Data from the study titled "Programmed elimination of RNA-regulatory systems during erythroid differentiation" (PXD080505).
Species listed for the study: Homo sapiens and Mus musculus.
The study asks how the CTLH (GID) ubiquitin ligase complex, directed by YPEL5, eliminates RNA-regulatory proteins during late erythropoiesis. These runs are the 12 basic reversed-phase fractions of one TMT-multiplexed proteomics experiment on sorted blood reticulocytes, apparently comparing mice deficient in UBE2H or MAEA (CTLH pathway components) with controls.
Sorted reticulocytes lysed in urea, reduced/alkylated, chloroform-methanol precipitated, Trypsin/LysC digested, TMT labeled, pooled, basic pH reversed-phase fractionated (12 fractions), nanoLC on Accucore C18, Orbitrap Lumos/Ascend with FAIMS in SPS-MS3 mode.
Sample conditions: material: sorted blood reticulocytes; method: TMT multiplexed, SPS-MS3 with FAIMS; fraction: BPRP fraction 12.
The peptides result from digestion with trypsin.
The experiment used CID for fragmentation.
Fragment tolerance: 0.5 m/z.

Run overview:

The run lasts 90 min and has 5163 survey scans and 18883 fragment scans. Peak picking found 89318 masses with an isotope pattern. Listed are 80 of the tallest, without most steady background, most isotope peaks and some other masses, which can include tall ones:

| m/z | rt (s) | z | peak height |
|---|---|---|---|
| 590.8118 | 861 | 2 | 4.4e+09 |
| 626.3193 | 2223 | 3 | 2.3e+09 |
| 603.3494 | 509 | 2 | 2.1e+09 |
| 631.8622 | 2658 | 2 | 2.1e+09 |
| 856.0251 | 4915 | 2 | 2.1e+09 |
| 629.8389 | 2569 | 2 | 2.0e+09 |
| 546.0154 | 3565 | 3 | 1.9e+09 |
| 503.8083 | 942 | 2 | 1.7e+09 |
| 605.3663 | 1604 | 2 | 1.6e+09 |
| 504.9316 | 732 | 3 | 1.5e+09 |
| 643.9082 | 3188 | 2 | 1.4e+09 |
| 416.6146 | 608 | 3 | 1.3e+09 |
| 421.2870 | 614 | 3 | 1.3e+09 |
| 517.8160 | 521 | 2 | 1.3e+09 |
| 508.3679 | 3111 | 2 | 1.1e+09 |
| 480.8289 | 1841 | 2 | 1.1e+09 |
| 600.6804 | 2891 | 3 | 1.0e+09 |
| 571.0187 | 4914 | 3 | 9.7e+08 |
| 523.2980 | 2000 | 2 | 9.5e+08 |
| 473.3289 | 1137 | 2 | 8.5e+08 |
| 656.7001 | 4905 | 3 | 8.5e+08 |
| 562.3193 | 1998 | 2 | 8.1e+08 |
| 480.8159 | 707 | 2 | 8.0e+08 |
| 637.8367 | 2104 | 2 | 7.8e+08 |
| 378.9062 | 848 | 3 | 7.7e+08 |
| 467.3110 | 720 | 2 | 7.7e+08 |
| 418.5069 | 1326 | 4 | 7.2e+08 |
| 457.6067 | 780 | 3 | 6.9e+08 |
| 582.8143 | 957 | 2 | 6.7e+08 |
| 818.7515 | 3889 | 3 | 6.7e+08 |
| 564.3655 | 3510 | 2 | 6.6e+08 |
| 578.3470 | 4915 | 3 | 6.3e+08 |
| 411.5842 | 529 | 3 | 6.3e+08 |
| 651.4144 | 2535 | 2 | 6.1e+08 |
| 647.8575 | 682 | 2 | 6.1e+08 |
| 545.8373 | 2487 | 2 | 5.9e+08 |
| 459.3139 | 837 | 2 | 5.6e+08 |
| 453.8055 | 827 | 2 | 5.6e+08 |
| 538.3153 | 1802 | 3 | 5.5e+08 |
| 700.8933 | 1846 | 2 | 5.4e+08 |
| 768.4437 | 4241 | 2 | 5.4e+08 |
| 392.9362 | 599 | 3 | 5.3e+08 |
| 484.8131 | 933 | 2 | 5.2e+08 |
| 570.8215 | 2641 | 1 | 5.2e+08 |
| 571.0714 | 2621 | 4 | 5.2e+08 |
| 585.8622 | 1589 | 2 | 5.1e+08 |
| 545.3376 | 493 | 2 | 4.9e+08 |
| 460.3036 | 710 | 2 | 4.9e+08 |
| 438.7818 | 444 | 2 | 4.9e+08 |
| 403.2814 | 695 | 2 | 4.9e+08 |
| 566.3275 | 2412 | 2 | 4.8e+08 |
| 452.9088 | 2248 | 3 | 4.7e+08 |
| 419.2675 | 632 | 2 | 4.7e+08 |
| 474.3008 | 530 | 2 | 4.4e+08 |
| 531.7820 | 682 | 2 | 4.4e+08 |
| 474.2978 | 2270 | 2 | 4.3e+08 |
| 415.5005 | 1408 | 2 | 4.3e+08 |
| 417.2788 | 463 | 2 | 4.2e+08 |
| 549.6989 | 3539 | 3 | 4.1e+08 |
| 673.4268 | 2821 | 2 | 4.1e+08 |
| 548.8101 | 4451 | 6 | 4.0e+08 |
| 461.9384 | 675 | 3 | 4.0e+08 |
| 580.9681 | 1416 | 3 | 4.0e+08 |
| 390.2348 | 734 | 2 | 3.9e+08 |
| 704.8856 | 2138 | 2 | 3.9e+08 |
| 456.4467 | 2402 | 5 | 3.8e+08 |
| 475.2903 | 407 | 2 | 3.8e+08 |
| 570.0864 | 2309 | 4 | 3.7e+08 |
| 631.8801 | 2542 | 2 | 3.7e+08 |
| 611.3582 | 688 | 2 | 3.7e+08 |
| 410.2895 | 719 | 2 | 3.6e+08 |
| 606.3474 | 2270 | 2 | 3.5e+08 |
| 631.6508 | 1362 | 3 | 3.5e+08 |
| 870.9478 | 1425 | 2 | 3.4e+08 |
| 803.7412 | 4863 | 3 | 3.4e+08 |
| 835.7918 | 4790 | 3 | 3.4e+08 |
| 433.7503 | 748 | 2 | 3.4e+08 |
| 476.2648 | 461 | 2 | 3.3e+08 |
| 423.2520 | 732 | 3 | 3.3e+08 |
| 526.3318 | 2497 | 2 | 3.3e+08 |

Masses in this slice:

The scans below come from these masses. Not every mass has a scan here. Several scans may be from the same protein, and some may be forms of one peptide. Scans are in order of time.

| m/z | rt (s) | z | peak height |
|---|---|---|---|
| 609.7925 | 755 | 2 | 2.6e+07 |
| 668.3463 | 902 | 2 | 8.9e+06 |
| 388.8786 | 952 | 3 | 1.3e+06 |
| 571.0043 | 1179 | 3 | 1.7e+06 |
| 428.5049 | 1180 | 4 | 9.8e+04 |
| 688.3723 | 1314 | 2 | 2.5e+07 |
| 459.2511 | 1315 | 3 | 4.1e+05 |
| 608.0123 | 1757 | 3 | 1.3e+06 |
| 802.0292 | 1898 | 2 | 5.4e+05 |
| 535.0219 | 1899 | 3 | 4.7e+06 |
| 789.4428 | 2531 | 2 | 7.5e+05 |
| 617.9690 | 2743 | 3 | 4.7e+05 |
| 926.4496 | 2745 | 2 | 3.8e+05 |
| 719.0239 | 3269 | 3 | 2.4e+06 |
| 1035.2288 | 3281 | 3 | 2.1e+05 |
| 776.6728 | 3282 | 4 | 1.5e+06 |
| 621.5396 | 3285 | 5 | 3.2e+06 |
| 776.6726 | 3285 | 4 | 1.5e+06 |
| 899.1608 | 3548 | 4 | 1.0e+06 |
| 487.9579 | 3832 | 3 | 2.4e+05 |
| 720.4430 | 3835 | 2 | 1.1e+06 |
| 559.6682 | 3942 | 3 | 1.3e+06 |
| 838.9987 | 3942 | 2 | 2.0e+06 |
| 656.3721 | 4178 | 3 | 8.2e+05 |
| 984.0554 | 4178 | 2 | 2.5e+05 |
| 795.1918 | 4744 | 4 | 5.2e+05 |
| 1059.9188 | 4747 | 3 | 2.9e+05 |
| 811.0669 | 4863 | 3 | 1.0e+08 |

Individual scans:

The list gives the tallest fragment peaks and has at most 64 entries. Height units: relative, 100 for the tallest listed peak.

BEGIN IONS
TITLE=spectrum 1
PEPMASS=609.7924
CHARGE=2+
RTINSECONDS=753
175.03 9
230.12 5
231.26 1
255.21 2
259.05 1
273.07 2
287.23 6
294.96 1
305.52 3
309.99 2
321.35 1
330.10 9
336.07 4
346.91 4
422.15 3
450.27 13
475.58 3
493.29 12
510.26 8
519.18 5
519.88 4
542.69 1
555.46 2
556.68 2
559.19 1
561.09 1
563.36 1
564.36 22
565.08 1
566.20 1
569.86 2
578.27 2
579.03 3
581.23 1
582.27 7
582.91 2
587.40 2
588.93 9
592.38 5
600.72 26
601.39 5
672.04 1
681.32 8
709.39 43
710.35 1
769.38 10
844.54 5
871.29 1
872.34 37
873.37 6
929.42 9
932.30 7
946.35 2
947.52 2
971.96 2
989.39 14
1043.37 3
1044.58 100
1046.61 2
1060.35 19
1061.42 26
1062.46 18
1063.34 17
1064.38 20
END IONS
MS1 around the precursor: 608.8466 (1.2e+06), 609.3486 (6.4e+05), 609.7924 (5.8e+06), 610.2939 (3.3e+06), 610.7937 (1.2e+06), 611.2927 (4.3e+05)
Leading candidate: (tmt)-GYC(cam)VYGDR
Reliability: 99%
Identified fragments:
175.03 y1
510.26 y4
769.38 y6
932.30 y7
287.23 b1
450.27 b2
709.39 b4
872.34 b5
929.42 b6
1044.58 b7
273.07 y2-17
330.10 y3-17
493.29 y4-17
422.15 a2
582.27 a3
681.32 a4
844.54 a5
600.72 prec-18^2
710.35 b4 13C
873.37 b5 13C

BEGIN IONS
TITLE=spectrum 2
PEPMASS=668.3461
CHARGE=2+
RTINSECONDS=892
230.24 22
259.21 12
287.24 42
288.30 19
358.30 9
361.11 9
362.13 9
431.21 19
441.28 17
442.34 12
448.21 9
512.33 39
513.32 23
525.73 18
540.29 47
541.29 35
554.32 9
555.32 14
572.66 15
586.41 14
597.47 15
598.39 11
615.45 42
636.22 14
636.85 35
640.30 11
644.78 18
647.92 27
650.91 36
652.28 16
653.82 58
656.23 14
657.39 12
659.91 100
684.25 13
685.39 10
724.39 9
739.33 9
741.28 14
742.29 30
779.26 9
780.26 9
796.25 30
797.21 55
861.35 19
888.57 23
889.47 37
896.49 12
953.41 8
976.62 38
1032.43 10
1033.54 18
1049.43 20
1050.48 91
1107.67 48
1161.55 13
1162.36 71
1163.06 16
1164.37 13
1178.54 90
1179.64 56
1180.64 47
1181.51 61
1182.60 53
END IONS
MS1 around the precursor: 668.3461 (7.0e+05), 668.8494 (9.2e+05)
Leading candidate: (tmt)-GPGVGSGFSGER
Reliability: 99%
Identified fragments:
361.11 y3
448.21 y4
652.28 y6
739.33 y7
796.25 y8
1049.43 y11
287.24 b1
441.28 b3
540.29 b4
597.47 b5
684.25 b6
741.28 b7
888.57 b8
1161.55 b11
431.21 y4-17
779.26 y8-17
259.21 a1
512.33 a4
1032.43 b10 or y11-17

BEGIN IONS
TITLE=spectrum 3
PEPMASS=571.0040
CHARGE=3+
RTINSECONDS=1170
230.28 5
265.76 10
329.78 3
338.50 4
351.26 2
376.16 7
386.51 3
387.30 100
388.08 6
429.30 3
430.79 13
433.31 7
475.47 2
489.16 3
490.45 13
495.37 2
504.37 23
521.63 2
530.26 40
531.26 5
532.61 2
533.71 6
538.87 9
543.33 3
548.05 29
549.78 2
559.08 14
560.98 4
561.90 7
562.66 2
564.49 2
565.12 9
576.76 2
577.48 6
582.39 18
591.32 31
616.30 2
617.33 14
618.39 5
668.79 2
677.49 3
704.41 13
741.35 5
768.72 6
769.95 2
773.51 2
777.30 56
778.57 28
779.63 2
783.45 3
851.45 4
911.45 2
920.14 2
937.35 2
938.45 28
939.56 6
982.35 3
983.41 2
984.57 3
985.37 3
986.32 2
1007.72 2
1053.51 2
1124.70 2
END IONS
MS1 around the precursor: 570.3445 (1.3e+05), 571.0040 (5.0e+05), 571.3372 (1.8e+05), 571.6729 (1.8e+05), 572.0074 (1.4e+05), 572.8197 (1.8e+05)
Leading candidate: (tmt)-K(tmt)ADSFSSPGK(tmt)
Reliability: 99%
Identified fragments:
376.16 y1
433.31 y2
530.26 y3
265.76 y3^2
617.33 y4
704.41 y5
851.45 y6
938.45 y7
1053.51 y8
329.78 b2^2
773.51 b3
387.30 b3^2
430.79 b4^2
504.37 b5^2
548.05 b6^2
591.32 b7^2
538.87 b6-18^2
582.39 b7-18^2
565.12 prec-18^3
531.26 y3 13C
618.39 y4 13C
939.56 y7 13C

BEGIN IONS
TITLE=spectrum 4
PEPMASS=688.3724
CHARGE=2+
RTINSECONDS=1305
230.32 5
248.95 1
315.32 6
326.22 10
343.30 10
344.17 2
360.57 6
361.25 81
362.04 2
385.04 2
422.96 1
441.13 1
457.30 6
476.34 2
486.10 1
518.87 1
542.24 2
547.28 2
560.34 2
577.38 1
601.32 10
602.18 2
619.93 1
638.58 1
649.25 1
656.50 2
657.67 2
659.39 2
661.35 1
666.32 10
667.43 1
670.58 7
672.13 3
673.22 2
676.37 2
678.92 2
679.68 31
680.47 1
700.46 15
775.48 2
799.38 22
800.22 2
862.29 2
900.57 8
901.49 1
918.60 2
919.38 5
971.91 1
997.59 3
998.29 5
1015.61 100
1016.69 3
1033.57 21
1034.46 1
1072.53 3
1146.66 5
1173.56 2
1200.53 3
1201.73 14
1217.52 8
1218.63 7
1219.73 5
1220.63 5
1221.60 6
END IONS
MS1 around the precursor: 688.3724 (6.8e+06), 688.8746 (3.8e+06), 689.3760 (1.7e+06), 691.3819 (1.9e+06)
Leading candidate: (tmt)-LNGSVVTDGER
Reliability: 99%
Identified fragments:
361.25 y3
676.37 y6
919.38 y9
1033.57 y10
343.30 b1
457.30 b2
601.32 b4
700.46 b5
799.38 b6
900.57 b7
1015.61 b8
1072.53 b9
1201.73 b10
560.34 y5-17
997.59 b8-18
315.32 a1
679.68 prec-18^2
602.18 b4 13C
800.22 b6 13C
1016.69 b8 13C
1034.46 y10 13C

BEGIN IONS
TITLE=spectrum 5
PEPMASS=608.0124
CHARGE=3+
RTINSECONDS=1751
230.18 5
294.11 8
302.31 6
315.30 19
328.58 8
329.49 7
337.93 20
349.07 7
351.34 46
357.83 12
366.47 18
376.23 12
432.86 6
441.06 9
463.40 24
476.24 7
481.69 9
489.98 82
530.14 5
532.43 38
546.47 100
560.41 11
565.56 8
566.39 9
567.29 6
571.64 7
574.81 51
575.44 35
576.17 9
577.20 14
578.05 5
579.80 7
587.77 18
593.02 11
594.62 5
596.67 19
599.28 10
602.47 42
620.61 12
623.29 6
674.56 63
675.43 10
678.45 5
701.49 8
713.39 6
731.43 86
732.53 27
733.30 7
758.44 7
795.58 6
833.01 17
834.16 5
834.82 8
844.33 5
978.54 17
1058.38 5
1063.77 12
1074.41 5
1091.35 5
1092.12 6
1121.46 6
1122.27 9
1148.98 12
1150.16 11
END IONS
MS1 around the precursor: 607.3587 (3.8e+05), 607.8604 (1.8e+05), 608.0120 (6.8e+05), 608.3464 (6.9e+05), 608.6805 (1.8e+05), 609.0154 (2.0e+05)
Leading candidate: (tmt)-RLSDYNIGPNSK(tmt)
Reliability: 99%
Identified fragments:
376.23 y1
463.40 y2
577.20 y3
674.56 y4
337.93 y4^2
731.43 y5
366.47 y5^2
844.33 y6
1121.46 y8
701.49 b4
351.34 b4^2
432.86 b5^2
978.54 b6
489.98 b6^2
546.47 b7^2
574.81 b8^2
623.29 b9^2
560.41 y3-17
713.39 y5-18
602.47 prec-18^3
578.05 y3 13C
675.43 y4 13C
732.53 y5 13C

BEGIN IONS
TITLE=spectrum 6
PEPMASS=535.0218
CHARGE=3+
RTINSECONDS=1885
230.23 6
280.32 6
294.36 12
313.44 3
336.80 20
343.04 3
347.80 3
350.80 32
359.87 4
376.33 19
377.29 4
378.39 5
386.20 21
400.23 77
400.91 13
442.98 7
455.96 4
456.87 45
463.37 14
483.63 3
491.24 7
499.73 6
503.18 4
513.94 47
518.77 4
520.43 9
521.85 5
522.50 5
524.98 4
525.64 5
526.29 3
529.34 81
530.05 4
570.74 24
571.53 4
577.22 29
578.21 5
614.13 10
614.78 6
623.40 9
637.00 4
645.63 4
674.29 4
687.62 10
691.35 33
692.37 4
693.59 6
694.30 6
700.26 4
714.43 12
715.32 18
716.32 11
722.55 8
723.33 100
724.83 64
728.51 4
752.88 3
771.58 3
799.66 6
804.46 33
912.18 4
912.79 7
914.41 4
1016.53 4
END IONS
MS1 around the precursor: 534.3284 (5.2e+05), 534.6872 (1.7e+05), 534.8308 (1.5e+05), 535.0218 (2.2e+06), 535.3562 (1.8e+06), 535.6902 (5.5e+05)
Leading candidate: (tmt)-K(tmt)LVLNNSK(tmt)
Reliability: 99%
Identified fragments:
376.33 y1
463.37 y2
577.22 y3
691.35 y4
804.46 y5
1016.53 y7
294.36 b1^2
350.80 b2^2
799.66 b3
400.23 b3^2
912.79 b4
456.87 b4^2
513.94 b5^2
570.74 b6^2
614.13 b7^2
771.58 a3
529.34 prec-18^3
377.29 y1 13C
578.21 y3 13C
692.37 y4 13C

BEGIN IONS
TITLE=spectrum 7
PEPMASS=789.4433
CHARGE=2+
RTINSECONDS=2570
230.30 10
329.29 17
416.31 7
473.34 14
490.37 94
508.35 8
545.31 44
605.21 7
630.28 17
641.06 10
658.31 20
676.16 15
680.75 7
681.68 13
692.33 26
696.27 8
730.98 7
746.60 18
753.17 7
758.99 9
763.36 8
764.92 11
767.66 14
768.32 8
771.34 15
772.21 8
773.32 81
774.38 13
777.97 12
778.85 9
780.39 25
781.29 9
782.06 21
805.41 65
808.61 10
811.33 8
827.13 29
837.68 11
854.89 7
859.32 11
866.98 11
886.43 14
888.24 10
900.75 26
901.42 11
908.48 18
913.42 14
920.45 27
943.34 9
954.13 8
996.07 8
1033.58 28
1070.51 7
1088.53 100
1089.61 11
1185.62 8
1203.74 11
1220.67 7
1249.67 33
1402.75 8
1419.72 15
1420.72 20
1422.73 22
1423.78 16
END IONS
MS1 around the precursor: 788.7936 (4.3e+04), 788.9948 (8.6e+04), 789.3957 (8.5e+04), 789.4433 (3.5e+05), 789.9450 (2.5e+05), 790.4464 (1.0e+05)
Leading candidate: (tmt)-VSELDLSDNK(tmt)
Reliability: 99%
Identified fragments:
490.37 y2
605.21 y3
692.33 y4
805.41 y5
920.45 y6
1033.58 y7
1249.67 y9
329.29 b1
416.31 b2
545.31 b3
658.31 b4
773.32 b5
886.43 b6
1088.53 b8
473.34 y2-17
508.35 y7-18^2
1070.51 b8-18
1185.62 b9-17
630.28 a4
780.39 prec-18^2
774.38 b5 13C
1089.61 b8 13C

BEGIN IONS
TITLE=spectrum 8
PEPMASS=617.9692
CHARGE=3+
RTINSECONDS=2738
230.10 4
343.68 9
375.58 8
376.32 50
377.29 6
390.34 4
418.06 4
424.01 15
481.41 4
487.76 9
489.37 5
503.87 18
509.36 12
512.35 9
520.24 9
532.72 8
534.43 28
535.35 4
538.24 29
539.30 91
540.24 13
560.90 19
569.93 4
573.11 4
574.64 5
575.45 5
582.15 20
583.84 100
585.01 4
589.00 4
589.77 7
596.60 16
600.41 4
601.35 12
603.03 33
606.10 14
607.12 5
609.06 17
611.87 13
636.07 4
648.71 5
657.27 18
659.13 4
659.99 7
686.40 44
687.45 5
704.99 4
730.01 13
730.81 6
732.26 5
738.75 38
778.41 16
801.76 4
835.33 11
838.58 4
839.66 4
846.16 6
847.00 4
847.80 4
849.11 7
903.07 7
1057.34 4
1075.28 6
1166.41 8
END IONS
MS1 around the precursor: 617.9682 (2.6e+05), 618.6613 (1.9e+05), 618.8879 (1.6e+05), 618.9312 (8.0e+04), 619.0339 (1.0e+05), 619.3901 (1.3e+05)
Leading candidate: (tmt)-GSC(cam)PFGGNC(cam)FYK(tmt)
Reliability: 99%
Identified fragments:
376.32 y1
539.30 y2
686.40 y3
343.68 y3^2
424.01 y4^2
509.36 y6^2
538.24 y7^2
659.99 y9^2
778.41 b5
835.33 b6
503.87 b8^2
1166.41 b9
583.84 b9^2
657.27 b10^2
738.75 b11^2
730.01 b11-18^2
377.29 y1 13C
540.24 y2 13C
687.45 y3 13C

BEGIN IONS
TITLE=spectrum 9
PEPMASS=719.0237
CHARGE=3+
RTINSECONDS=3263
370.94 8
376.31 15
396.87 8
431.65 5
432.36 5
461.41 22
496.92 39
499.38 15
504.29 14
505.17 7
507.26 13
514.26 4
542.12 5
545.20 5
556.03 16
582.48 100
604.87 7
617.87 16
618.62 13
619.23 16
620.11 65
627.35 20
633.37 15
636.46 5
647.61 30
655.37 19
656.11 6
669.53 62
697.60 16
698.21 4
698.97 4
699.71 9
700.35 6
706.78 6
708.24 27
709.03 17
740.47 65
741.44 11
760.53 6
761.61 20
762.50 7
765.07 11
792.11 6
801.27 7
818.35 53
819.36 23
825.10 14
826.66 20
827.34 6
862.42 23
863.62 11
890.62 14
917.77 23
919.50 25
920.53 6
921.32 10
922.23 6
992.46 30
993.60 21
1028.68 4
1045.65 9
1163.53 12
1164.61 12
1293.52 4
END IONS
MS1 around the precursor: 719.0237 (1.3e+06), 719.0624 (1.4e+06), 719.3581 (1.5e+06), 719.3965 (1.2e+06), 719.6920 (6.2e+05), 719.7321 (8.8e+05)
Leading candidate: (tmt)-YFDHEAPFGPEEMK(tmt)
Reliability: 99%
Identified fragments:
376.31 y1
507.26 y2
636.46 y3
862.42 y5
431.65 y5^2
919.50 y6
1163.53 y8
582.48 y8^2
617.87 y9^2
655.37 b3
396.87 b4^2
921.32 b5
461.41 b5^2
992.46 b6
496.92 b6^2
545.20 b7^2
1293.52 b9
647.61 b9^2
760.53 b11^2
825.10 b12^2
890.62 b13^2
627.35 a3
619.23 b8^2 or y3-17
863.62 y5 13C
920.53 y6 13C
922.23 b5 13C
993.60 b6 13C

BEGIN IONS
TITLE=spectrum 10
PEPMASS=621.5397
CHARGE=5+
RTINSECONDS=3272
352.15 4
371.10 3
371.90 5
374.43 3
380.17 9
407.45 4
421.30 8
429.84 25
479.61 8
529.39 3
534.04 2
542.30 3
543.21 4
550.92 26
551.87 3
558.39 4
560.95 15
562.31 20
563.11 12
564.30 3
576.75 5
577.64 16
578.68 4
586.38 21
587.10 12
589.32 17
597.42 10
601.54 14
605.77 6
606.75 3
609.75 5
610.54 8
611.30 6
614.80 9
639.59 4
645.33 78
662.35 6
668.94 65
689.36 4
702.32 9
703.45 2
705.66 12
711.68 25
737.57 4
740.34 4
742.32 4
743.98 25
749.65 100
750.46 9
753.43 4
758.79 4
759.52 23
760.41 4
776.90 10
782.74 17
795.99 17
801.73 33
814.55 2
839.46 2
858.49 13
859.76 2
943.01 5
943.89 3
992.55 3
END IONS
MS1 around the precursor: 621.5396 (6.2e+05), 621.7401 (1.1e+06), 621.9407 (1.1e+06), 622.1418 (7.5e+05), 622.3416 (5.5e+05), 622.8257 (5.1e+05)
Leading candidate: (tmt)-GSTNLGVNQAGFTLHSAVYAARPDAK(tmt)
Reliability: 99%
Identified fragments:
562.31 y3
479.61 y7^2
560.95 y8^2
814.55 y13^2
645.33 y16^3
668.94 y17^3
711.68 y18^3
749.65 y19^3
782.74 y20^3
801.73 y21^3
589.32 b4
702.32 b5
759.52 b6
858.49 b7
943.01 b17^2
992.55 b18^2
703.45 b5 13C
760.41 b6 13C

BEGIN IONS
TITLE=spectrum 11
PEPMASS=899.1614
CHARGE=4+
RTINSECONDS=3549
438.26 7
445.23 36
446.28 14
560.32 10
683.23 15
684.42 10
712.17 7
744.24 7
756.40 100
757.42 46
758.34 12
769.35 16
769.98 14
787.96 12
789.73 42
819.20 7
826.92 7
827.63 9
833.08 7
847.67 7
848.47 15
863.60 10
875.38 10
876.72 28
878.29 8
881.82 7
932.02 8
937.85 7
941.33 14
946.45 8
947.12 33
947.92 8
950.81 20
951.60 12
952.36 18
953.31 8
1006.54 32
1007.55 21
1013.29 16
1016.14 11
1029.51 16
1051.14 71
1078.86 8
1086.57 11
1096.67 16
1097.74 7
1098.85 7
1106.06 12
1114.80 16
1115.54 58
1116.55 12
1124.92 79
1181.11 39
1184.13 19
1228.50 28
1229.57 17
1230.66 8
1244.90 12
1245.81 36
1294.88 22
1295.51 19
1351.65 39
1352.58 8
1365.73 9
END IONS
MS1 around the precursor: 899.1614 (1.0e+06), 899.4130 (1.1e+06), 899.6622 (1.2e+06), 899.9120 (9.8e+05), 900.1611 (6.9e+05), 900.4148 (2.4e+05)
Leading candidate: (tmt)-YGENC(cam)VYLHGDSC(cam)DMC(cam)GLQVLHPVDAAQR
Reliability: 99%
Identified fragments:
445.23 y4
560.32 y5
756.40 y7
1006.54 y9
1086.57 y19^2
789.73 y21^3
952.36 b6
1228.50 b8
1365.73 b9
683.23 b9^2
769.35 b11^2
950.81 b14^2
1016.14 b15^2
1124.92 b17^2
1181.11 b18^2
1244.90 b19^2
1294.88 b20^2
947.12 b22^3
1106.06 y20-18^2
446.28 y4 13C
757.42 y7 13C
953.31 b6 13C
1007.55 y9 13C
1229.57 b8 13C

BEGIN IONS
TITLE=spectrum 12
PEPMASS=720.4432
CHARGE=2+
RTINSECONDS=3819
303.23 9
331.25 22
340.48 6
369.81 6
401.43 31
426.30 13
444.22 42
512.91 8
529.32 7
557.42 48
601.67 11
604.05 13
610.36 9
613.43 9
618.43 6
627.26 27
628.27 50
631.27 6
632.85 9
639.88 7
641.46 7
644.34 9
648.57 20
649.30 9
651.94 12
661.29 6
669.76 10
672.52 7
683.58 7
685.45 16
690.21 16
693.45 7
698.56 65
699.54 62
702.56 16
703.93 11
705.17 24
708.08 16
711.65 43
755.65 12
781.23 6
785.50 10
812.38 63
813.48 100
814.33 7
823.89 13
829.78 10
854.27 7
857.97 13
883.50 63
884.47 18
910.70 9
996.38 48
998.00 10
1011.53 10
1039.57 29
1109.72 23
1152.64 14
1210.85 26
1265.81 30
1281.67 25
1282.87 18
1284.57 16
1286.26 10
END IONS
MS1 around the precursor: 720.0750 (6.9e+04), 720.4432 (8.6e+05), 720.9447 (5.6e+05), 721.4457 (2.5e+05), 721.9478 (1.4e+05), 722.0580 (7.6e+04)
Leading candidate: (tmt)-TLLAGQPELLR
Reliability: 99%
Identified fragments:
401.43 y3
627.26 y5
755.65 y6
812.38 y7
883.50 y8
996.38 y9
1109.72 y10
331.25 b1
444.22 b2
557.42 b3
628.27 b4
685.45 b5
813.48 b6
910.70 b7
1039.57 b8
1152.64 b9
1265.81 b10
426.30 b2-18
303.23 a1
529.32 a3
785.50 a6
610.36 b4-18 or y5-17
711.65 prec-18^2
814.33 b6 13C
884.47 y8 13C

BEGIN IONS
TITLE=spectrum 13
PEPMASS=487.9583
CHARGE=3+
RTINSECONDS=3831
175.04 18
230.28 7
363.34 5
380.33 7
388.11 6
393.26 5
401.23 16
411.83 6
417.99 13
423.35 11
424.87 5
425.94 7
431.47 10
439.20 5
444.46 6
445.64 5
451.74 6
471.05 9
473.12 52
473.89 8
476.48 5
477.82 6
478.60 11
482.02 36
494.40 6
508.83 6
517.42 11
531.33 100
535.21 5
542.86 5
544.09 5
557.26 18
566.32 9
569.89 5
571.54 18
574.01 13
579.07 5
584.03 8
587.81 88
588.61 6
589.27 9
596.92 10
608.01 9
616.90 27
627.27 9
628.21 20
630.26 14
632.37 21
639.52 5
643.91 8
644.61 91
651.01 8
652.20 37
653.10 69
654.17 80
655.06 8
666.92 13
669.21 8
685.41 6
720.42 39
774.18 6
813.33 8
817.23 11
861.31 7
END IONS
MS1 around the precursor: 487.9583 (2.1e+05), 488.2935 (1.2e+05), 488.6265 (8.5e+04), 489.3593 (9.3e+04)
Leading candidate: (tmt)-TLLAGQPELLR and a sodium ion in place of a proton (+21.982 Da), position not fixed by the fragments
Reliability: 40%
Identified fragments:
175.04 y1
401.23 y3
417.99 y7^2
566.32 y10^2
557.26 b3
628.21 b4
685.41 b5
813.33 b6
531.33 b8^2
587.81 b9^2
644.61 b10^2
535.21 y4-17
482.02 prec-18^3

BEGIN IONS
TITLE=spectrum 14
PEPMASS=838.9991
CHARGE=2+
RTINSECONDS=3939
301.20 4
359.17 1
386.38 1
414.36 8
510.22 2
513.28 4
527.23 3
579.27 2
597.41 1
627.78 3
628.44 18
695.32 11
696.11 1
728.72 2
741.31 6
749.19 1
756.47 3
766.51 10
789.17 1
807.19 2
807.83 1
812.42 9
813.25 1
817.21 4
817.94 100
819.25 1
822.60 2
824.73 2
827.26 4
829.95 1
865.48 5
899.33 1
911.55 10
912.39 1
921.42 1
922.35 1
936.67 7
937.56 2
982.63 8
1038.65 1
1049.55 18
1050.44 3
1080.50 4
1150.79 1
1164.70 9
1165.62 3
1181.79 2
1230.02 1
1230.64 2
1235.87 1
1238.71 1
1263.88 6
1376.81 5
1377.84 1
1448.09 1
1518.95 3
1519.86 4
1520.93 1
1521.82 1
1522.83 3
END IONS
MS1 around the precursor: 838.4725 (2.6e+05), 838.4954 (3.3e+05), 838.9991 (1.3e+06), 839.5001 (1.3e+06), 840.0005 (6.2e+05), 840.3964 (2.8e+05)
Leading candidate: (tmt)-ALVDLAVAPAPAPSR
Reliability: 99%
Identified fragments:
527.23 y5
695.32 y7
766.51 y8
865.48 y9
936.67 y10
1049.55 y11
1164.70 y12
1263.88 y13
1376.81 y14
301.20 b1
414.36 b2
513.28 b3
628.44 b4
741.31 b5
812.42 b6
911.55 b7
982.63 b8
510.22 y5-17
813.25 b6 13C
912.39 b7 13C
937.56 y10 13C
1050.44 y11 13C
1165.62 y12 13C
1377.84 y14 13C

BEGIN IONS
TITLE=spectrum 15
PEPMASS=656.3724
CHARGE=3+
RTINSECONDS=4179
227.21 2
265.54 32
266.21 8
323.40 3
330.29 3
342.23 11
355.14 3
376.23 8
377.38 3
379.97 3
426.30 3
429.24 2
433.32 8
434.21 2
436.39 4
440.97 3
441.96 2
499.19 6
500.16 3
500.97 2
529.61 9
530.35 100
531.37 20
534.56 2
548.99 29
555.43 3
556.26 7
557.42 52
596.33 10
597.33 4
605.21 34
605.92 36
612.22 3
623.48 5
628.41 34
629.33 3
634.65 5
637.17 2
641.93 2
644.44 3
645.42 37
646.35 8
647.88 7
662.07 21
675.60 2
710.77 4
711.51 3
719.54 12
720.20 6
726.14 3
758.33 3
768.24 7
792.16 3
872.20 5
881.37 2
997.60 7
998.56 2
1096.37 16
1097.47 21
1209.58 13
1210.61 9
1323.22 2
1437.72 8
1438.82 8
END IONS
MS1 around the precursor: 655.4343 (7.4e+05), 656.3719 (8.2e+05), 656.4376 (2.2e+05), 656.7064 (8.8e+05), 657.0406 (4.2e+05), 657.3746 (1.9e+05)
Leading candidate: TLASAGGPDNLVLLDPGK(tmt)
Reliability: 90%
Identified fragments:
376.23 y1
433.32 y2
530.35 y3
265.54 y3^2
645.42 y4
323.40 y4^2
758.33 y5
436.39 y6^2
997.60 b11
499.19 b11^2
548.99 b12^2
1209.58 b13
605.21 b13^2
662.07 b14^2
1437.72 b15
719.54 b15^2
628.41 y4-17
647.88 y10-18^2
355.14 b4-18
596.33 b13-18^2
434.21 y2 13C
531.37 y3 13C
629.33 y4-17 13C
646.35 y4 13C
998.56 b11 13C
1210.61 b13 13C
1438.82 b15 13C

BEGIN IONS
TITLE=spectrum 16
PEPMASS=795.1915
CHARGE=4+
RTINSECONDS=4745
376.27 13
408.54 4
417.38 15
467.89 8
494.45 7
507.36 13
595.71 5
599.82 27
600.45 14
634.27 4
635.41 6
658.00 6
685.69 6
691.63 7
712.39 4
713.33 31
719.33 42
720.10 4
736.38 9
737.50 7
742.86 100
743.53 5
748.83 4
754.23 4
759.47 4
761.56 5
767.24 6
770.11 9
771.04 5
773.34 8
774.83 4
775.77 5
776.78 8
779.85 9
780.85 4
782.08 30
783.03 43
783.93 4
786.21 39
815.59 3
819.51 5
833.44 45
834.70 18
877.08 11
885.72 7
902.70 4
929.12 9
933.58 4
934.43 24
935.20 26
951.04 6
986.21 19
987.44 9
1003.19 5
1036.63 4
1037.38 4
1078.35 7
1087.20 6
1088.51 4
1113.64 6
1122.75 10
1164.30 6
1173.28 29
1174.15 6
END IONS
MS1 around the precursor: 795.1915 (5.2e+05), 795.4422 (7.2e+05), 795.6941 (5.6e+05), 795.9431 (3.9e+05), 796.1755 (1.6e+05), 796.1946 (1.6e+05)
Leading candidate: (tmt)-DLLNGVK(tmt)PQDVDFATTATPTQMK(tmt)
Reliability: 99%
Identified fragments:
376.27 y1
507.36 y2
635.41 y3
736.38 y4
833.44 y5
417.38 y5^2
934.43 y6
467.89 y6^2
713.33 y11^2
779.85 y17^3
599.82 b7^2
712.39 b9^2
770.11 b10^2
819.51 b11^2
877.08 b12^2
986.21 b14^2
1036.63 b15^2
1087.20 b16^2
1122.75 b17^2
1173.28 b18^2

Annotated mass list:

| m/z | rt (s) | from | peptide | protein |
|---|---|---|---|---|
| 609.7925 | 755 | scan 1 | (tmt)-GYC(cam)VYGDR | Mkrn1 |
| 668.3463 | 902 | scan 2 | (tmt)-GPGVGSGFSGER | Hgh1 |
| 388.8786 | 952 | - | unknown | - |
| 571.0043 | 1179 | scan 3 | (tmt)-K(tmt)ADSFSSPGK(tmt) | Bltp3a |
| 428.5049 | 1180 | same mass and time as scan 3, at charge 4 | (tmt)-K(tmt)ADSFSSPGK(tmt) | Bltp3a |
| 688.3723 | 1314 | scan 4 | (tmt)-LNGSVVTDGER | Tbcel |
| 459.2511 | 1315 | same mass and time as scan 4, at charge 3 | (tmt)-LNGSVVTDGER | Tbcel |
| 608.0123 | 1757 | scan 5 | (tmt)-RLSDYNIGPNSK(tmt) | Ubl4a |
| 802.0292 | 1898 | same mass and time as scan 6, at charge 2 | (tmt)-K(tmt)LVLNNSK(tmt) | Tbcel |
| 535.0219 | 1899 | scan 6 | (tmt)-K(tmt)LVLNNSK(tmt) | Tbcel |
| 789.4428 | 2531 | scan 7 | (tmt)-VSELDLSDNK(tmt) | Tbcel |
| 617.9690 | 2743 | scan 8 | (tmt)-GSC(cam)PFGGNC(cam)FYK(tmt) | Mkrn1 |
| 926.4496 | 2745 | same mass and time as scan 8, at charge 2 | (tmt)-GSC(cam)PFGGNC(cam)FYK(tmt) | Mkrn1 |
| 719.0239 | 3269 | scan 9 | (tmt)-YFDHEAPFGPEEMK(tmt) | Tbcel |
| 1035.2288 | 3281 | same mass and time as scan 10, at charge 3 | (tmt)-GSTNLGVNQAGFTLHSAVYAARPDAK(tmt) | Add1 |
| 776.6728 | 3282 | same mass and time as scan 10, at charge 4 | (tmt)-GSTNLGVNQAGFTLHSAVYAARPDAK(tmt) | Add1 |
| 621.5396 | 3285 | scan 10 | (tmt)-GSTNLGVNQAGFTLHSAVYAARPDAK(tmt) | Add1 |
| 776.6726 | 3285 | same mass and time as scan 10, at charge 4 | (tmt)-GSTNLGVNQAGFTLHSAVYAARPDAK(tmt) | Add1 |
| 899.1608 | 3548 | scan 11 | (tmt)-YGENC(cam)VYLHGDSC(cam)DMC(cam)GLQVLHPVDAAQR | Mkrn1 |
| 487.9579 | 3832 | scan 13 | (tmt)-TLLAGQPELLR with a sodium ion in place of a proton (+21.982 Da); the site is not settled (only a guess) | Hgh1, if the peptide is right |
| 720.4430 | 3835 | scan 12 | (tmt)-TLLAGQPELLR | Hgh1 |
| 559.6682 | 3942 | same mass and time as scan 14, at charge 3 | (tmt)-ALVDLAVAPAPAPSR | Hgh1 |
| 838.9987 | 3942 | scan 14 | (tmt)-ALVDLAVAPAPAPSR | Hgh1 |
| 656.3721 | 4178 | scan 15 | TLASAGGPDNLVLLDPGK(tmt) | Add1 |
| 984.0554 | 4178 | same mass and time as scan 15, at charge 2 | TLASAGGPDNLVLLDPGK(tmt) | Add1 |
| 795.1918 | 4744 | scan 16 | (tmt)-DLLNGVK(tmt)PQDVDFATTATPTQMK(tmt) | Trnt1 |
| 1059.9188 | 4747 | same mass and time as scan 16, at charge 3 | (tmt)-DLLNGVK(tmt)PQDVDFATTATPTQMK(tmt) | Trnt1 |
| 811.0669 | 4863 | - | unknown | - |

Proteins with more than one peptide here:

- Scans 1, 8 and 11: 3 peptides of E3 ubiquitin-protein ligase makorin-1 (Mkrn1, Q9QXP6). These scans cover residues 96-103, 224-252 and 378-389 of its 481 residues.
- Scans 2, 12 and 14: 3 peptides of Protein HGH1 homolog (Hgh1, Q8C3I8). These scans cover residues 3-14 and 61-86 of its 393 residues. Scan 13 may belong here too.
- Scans 4, 6, 7 and 9: 4 peptides of Tubulin-specific chaperone cofactor E-like protein (Tbcel, Q8C5W3). These scans cover residues 76-85, 130-137, 287-297 and 387-400 of its 424 residues.
- Scans 10 and 15: 2 peptides of Alpha-adducin (Add1, Q9QYC0). These scans cover residues 210-235 and 331-348 of its 735 residues.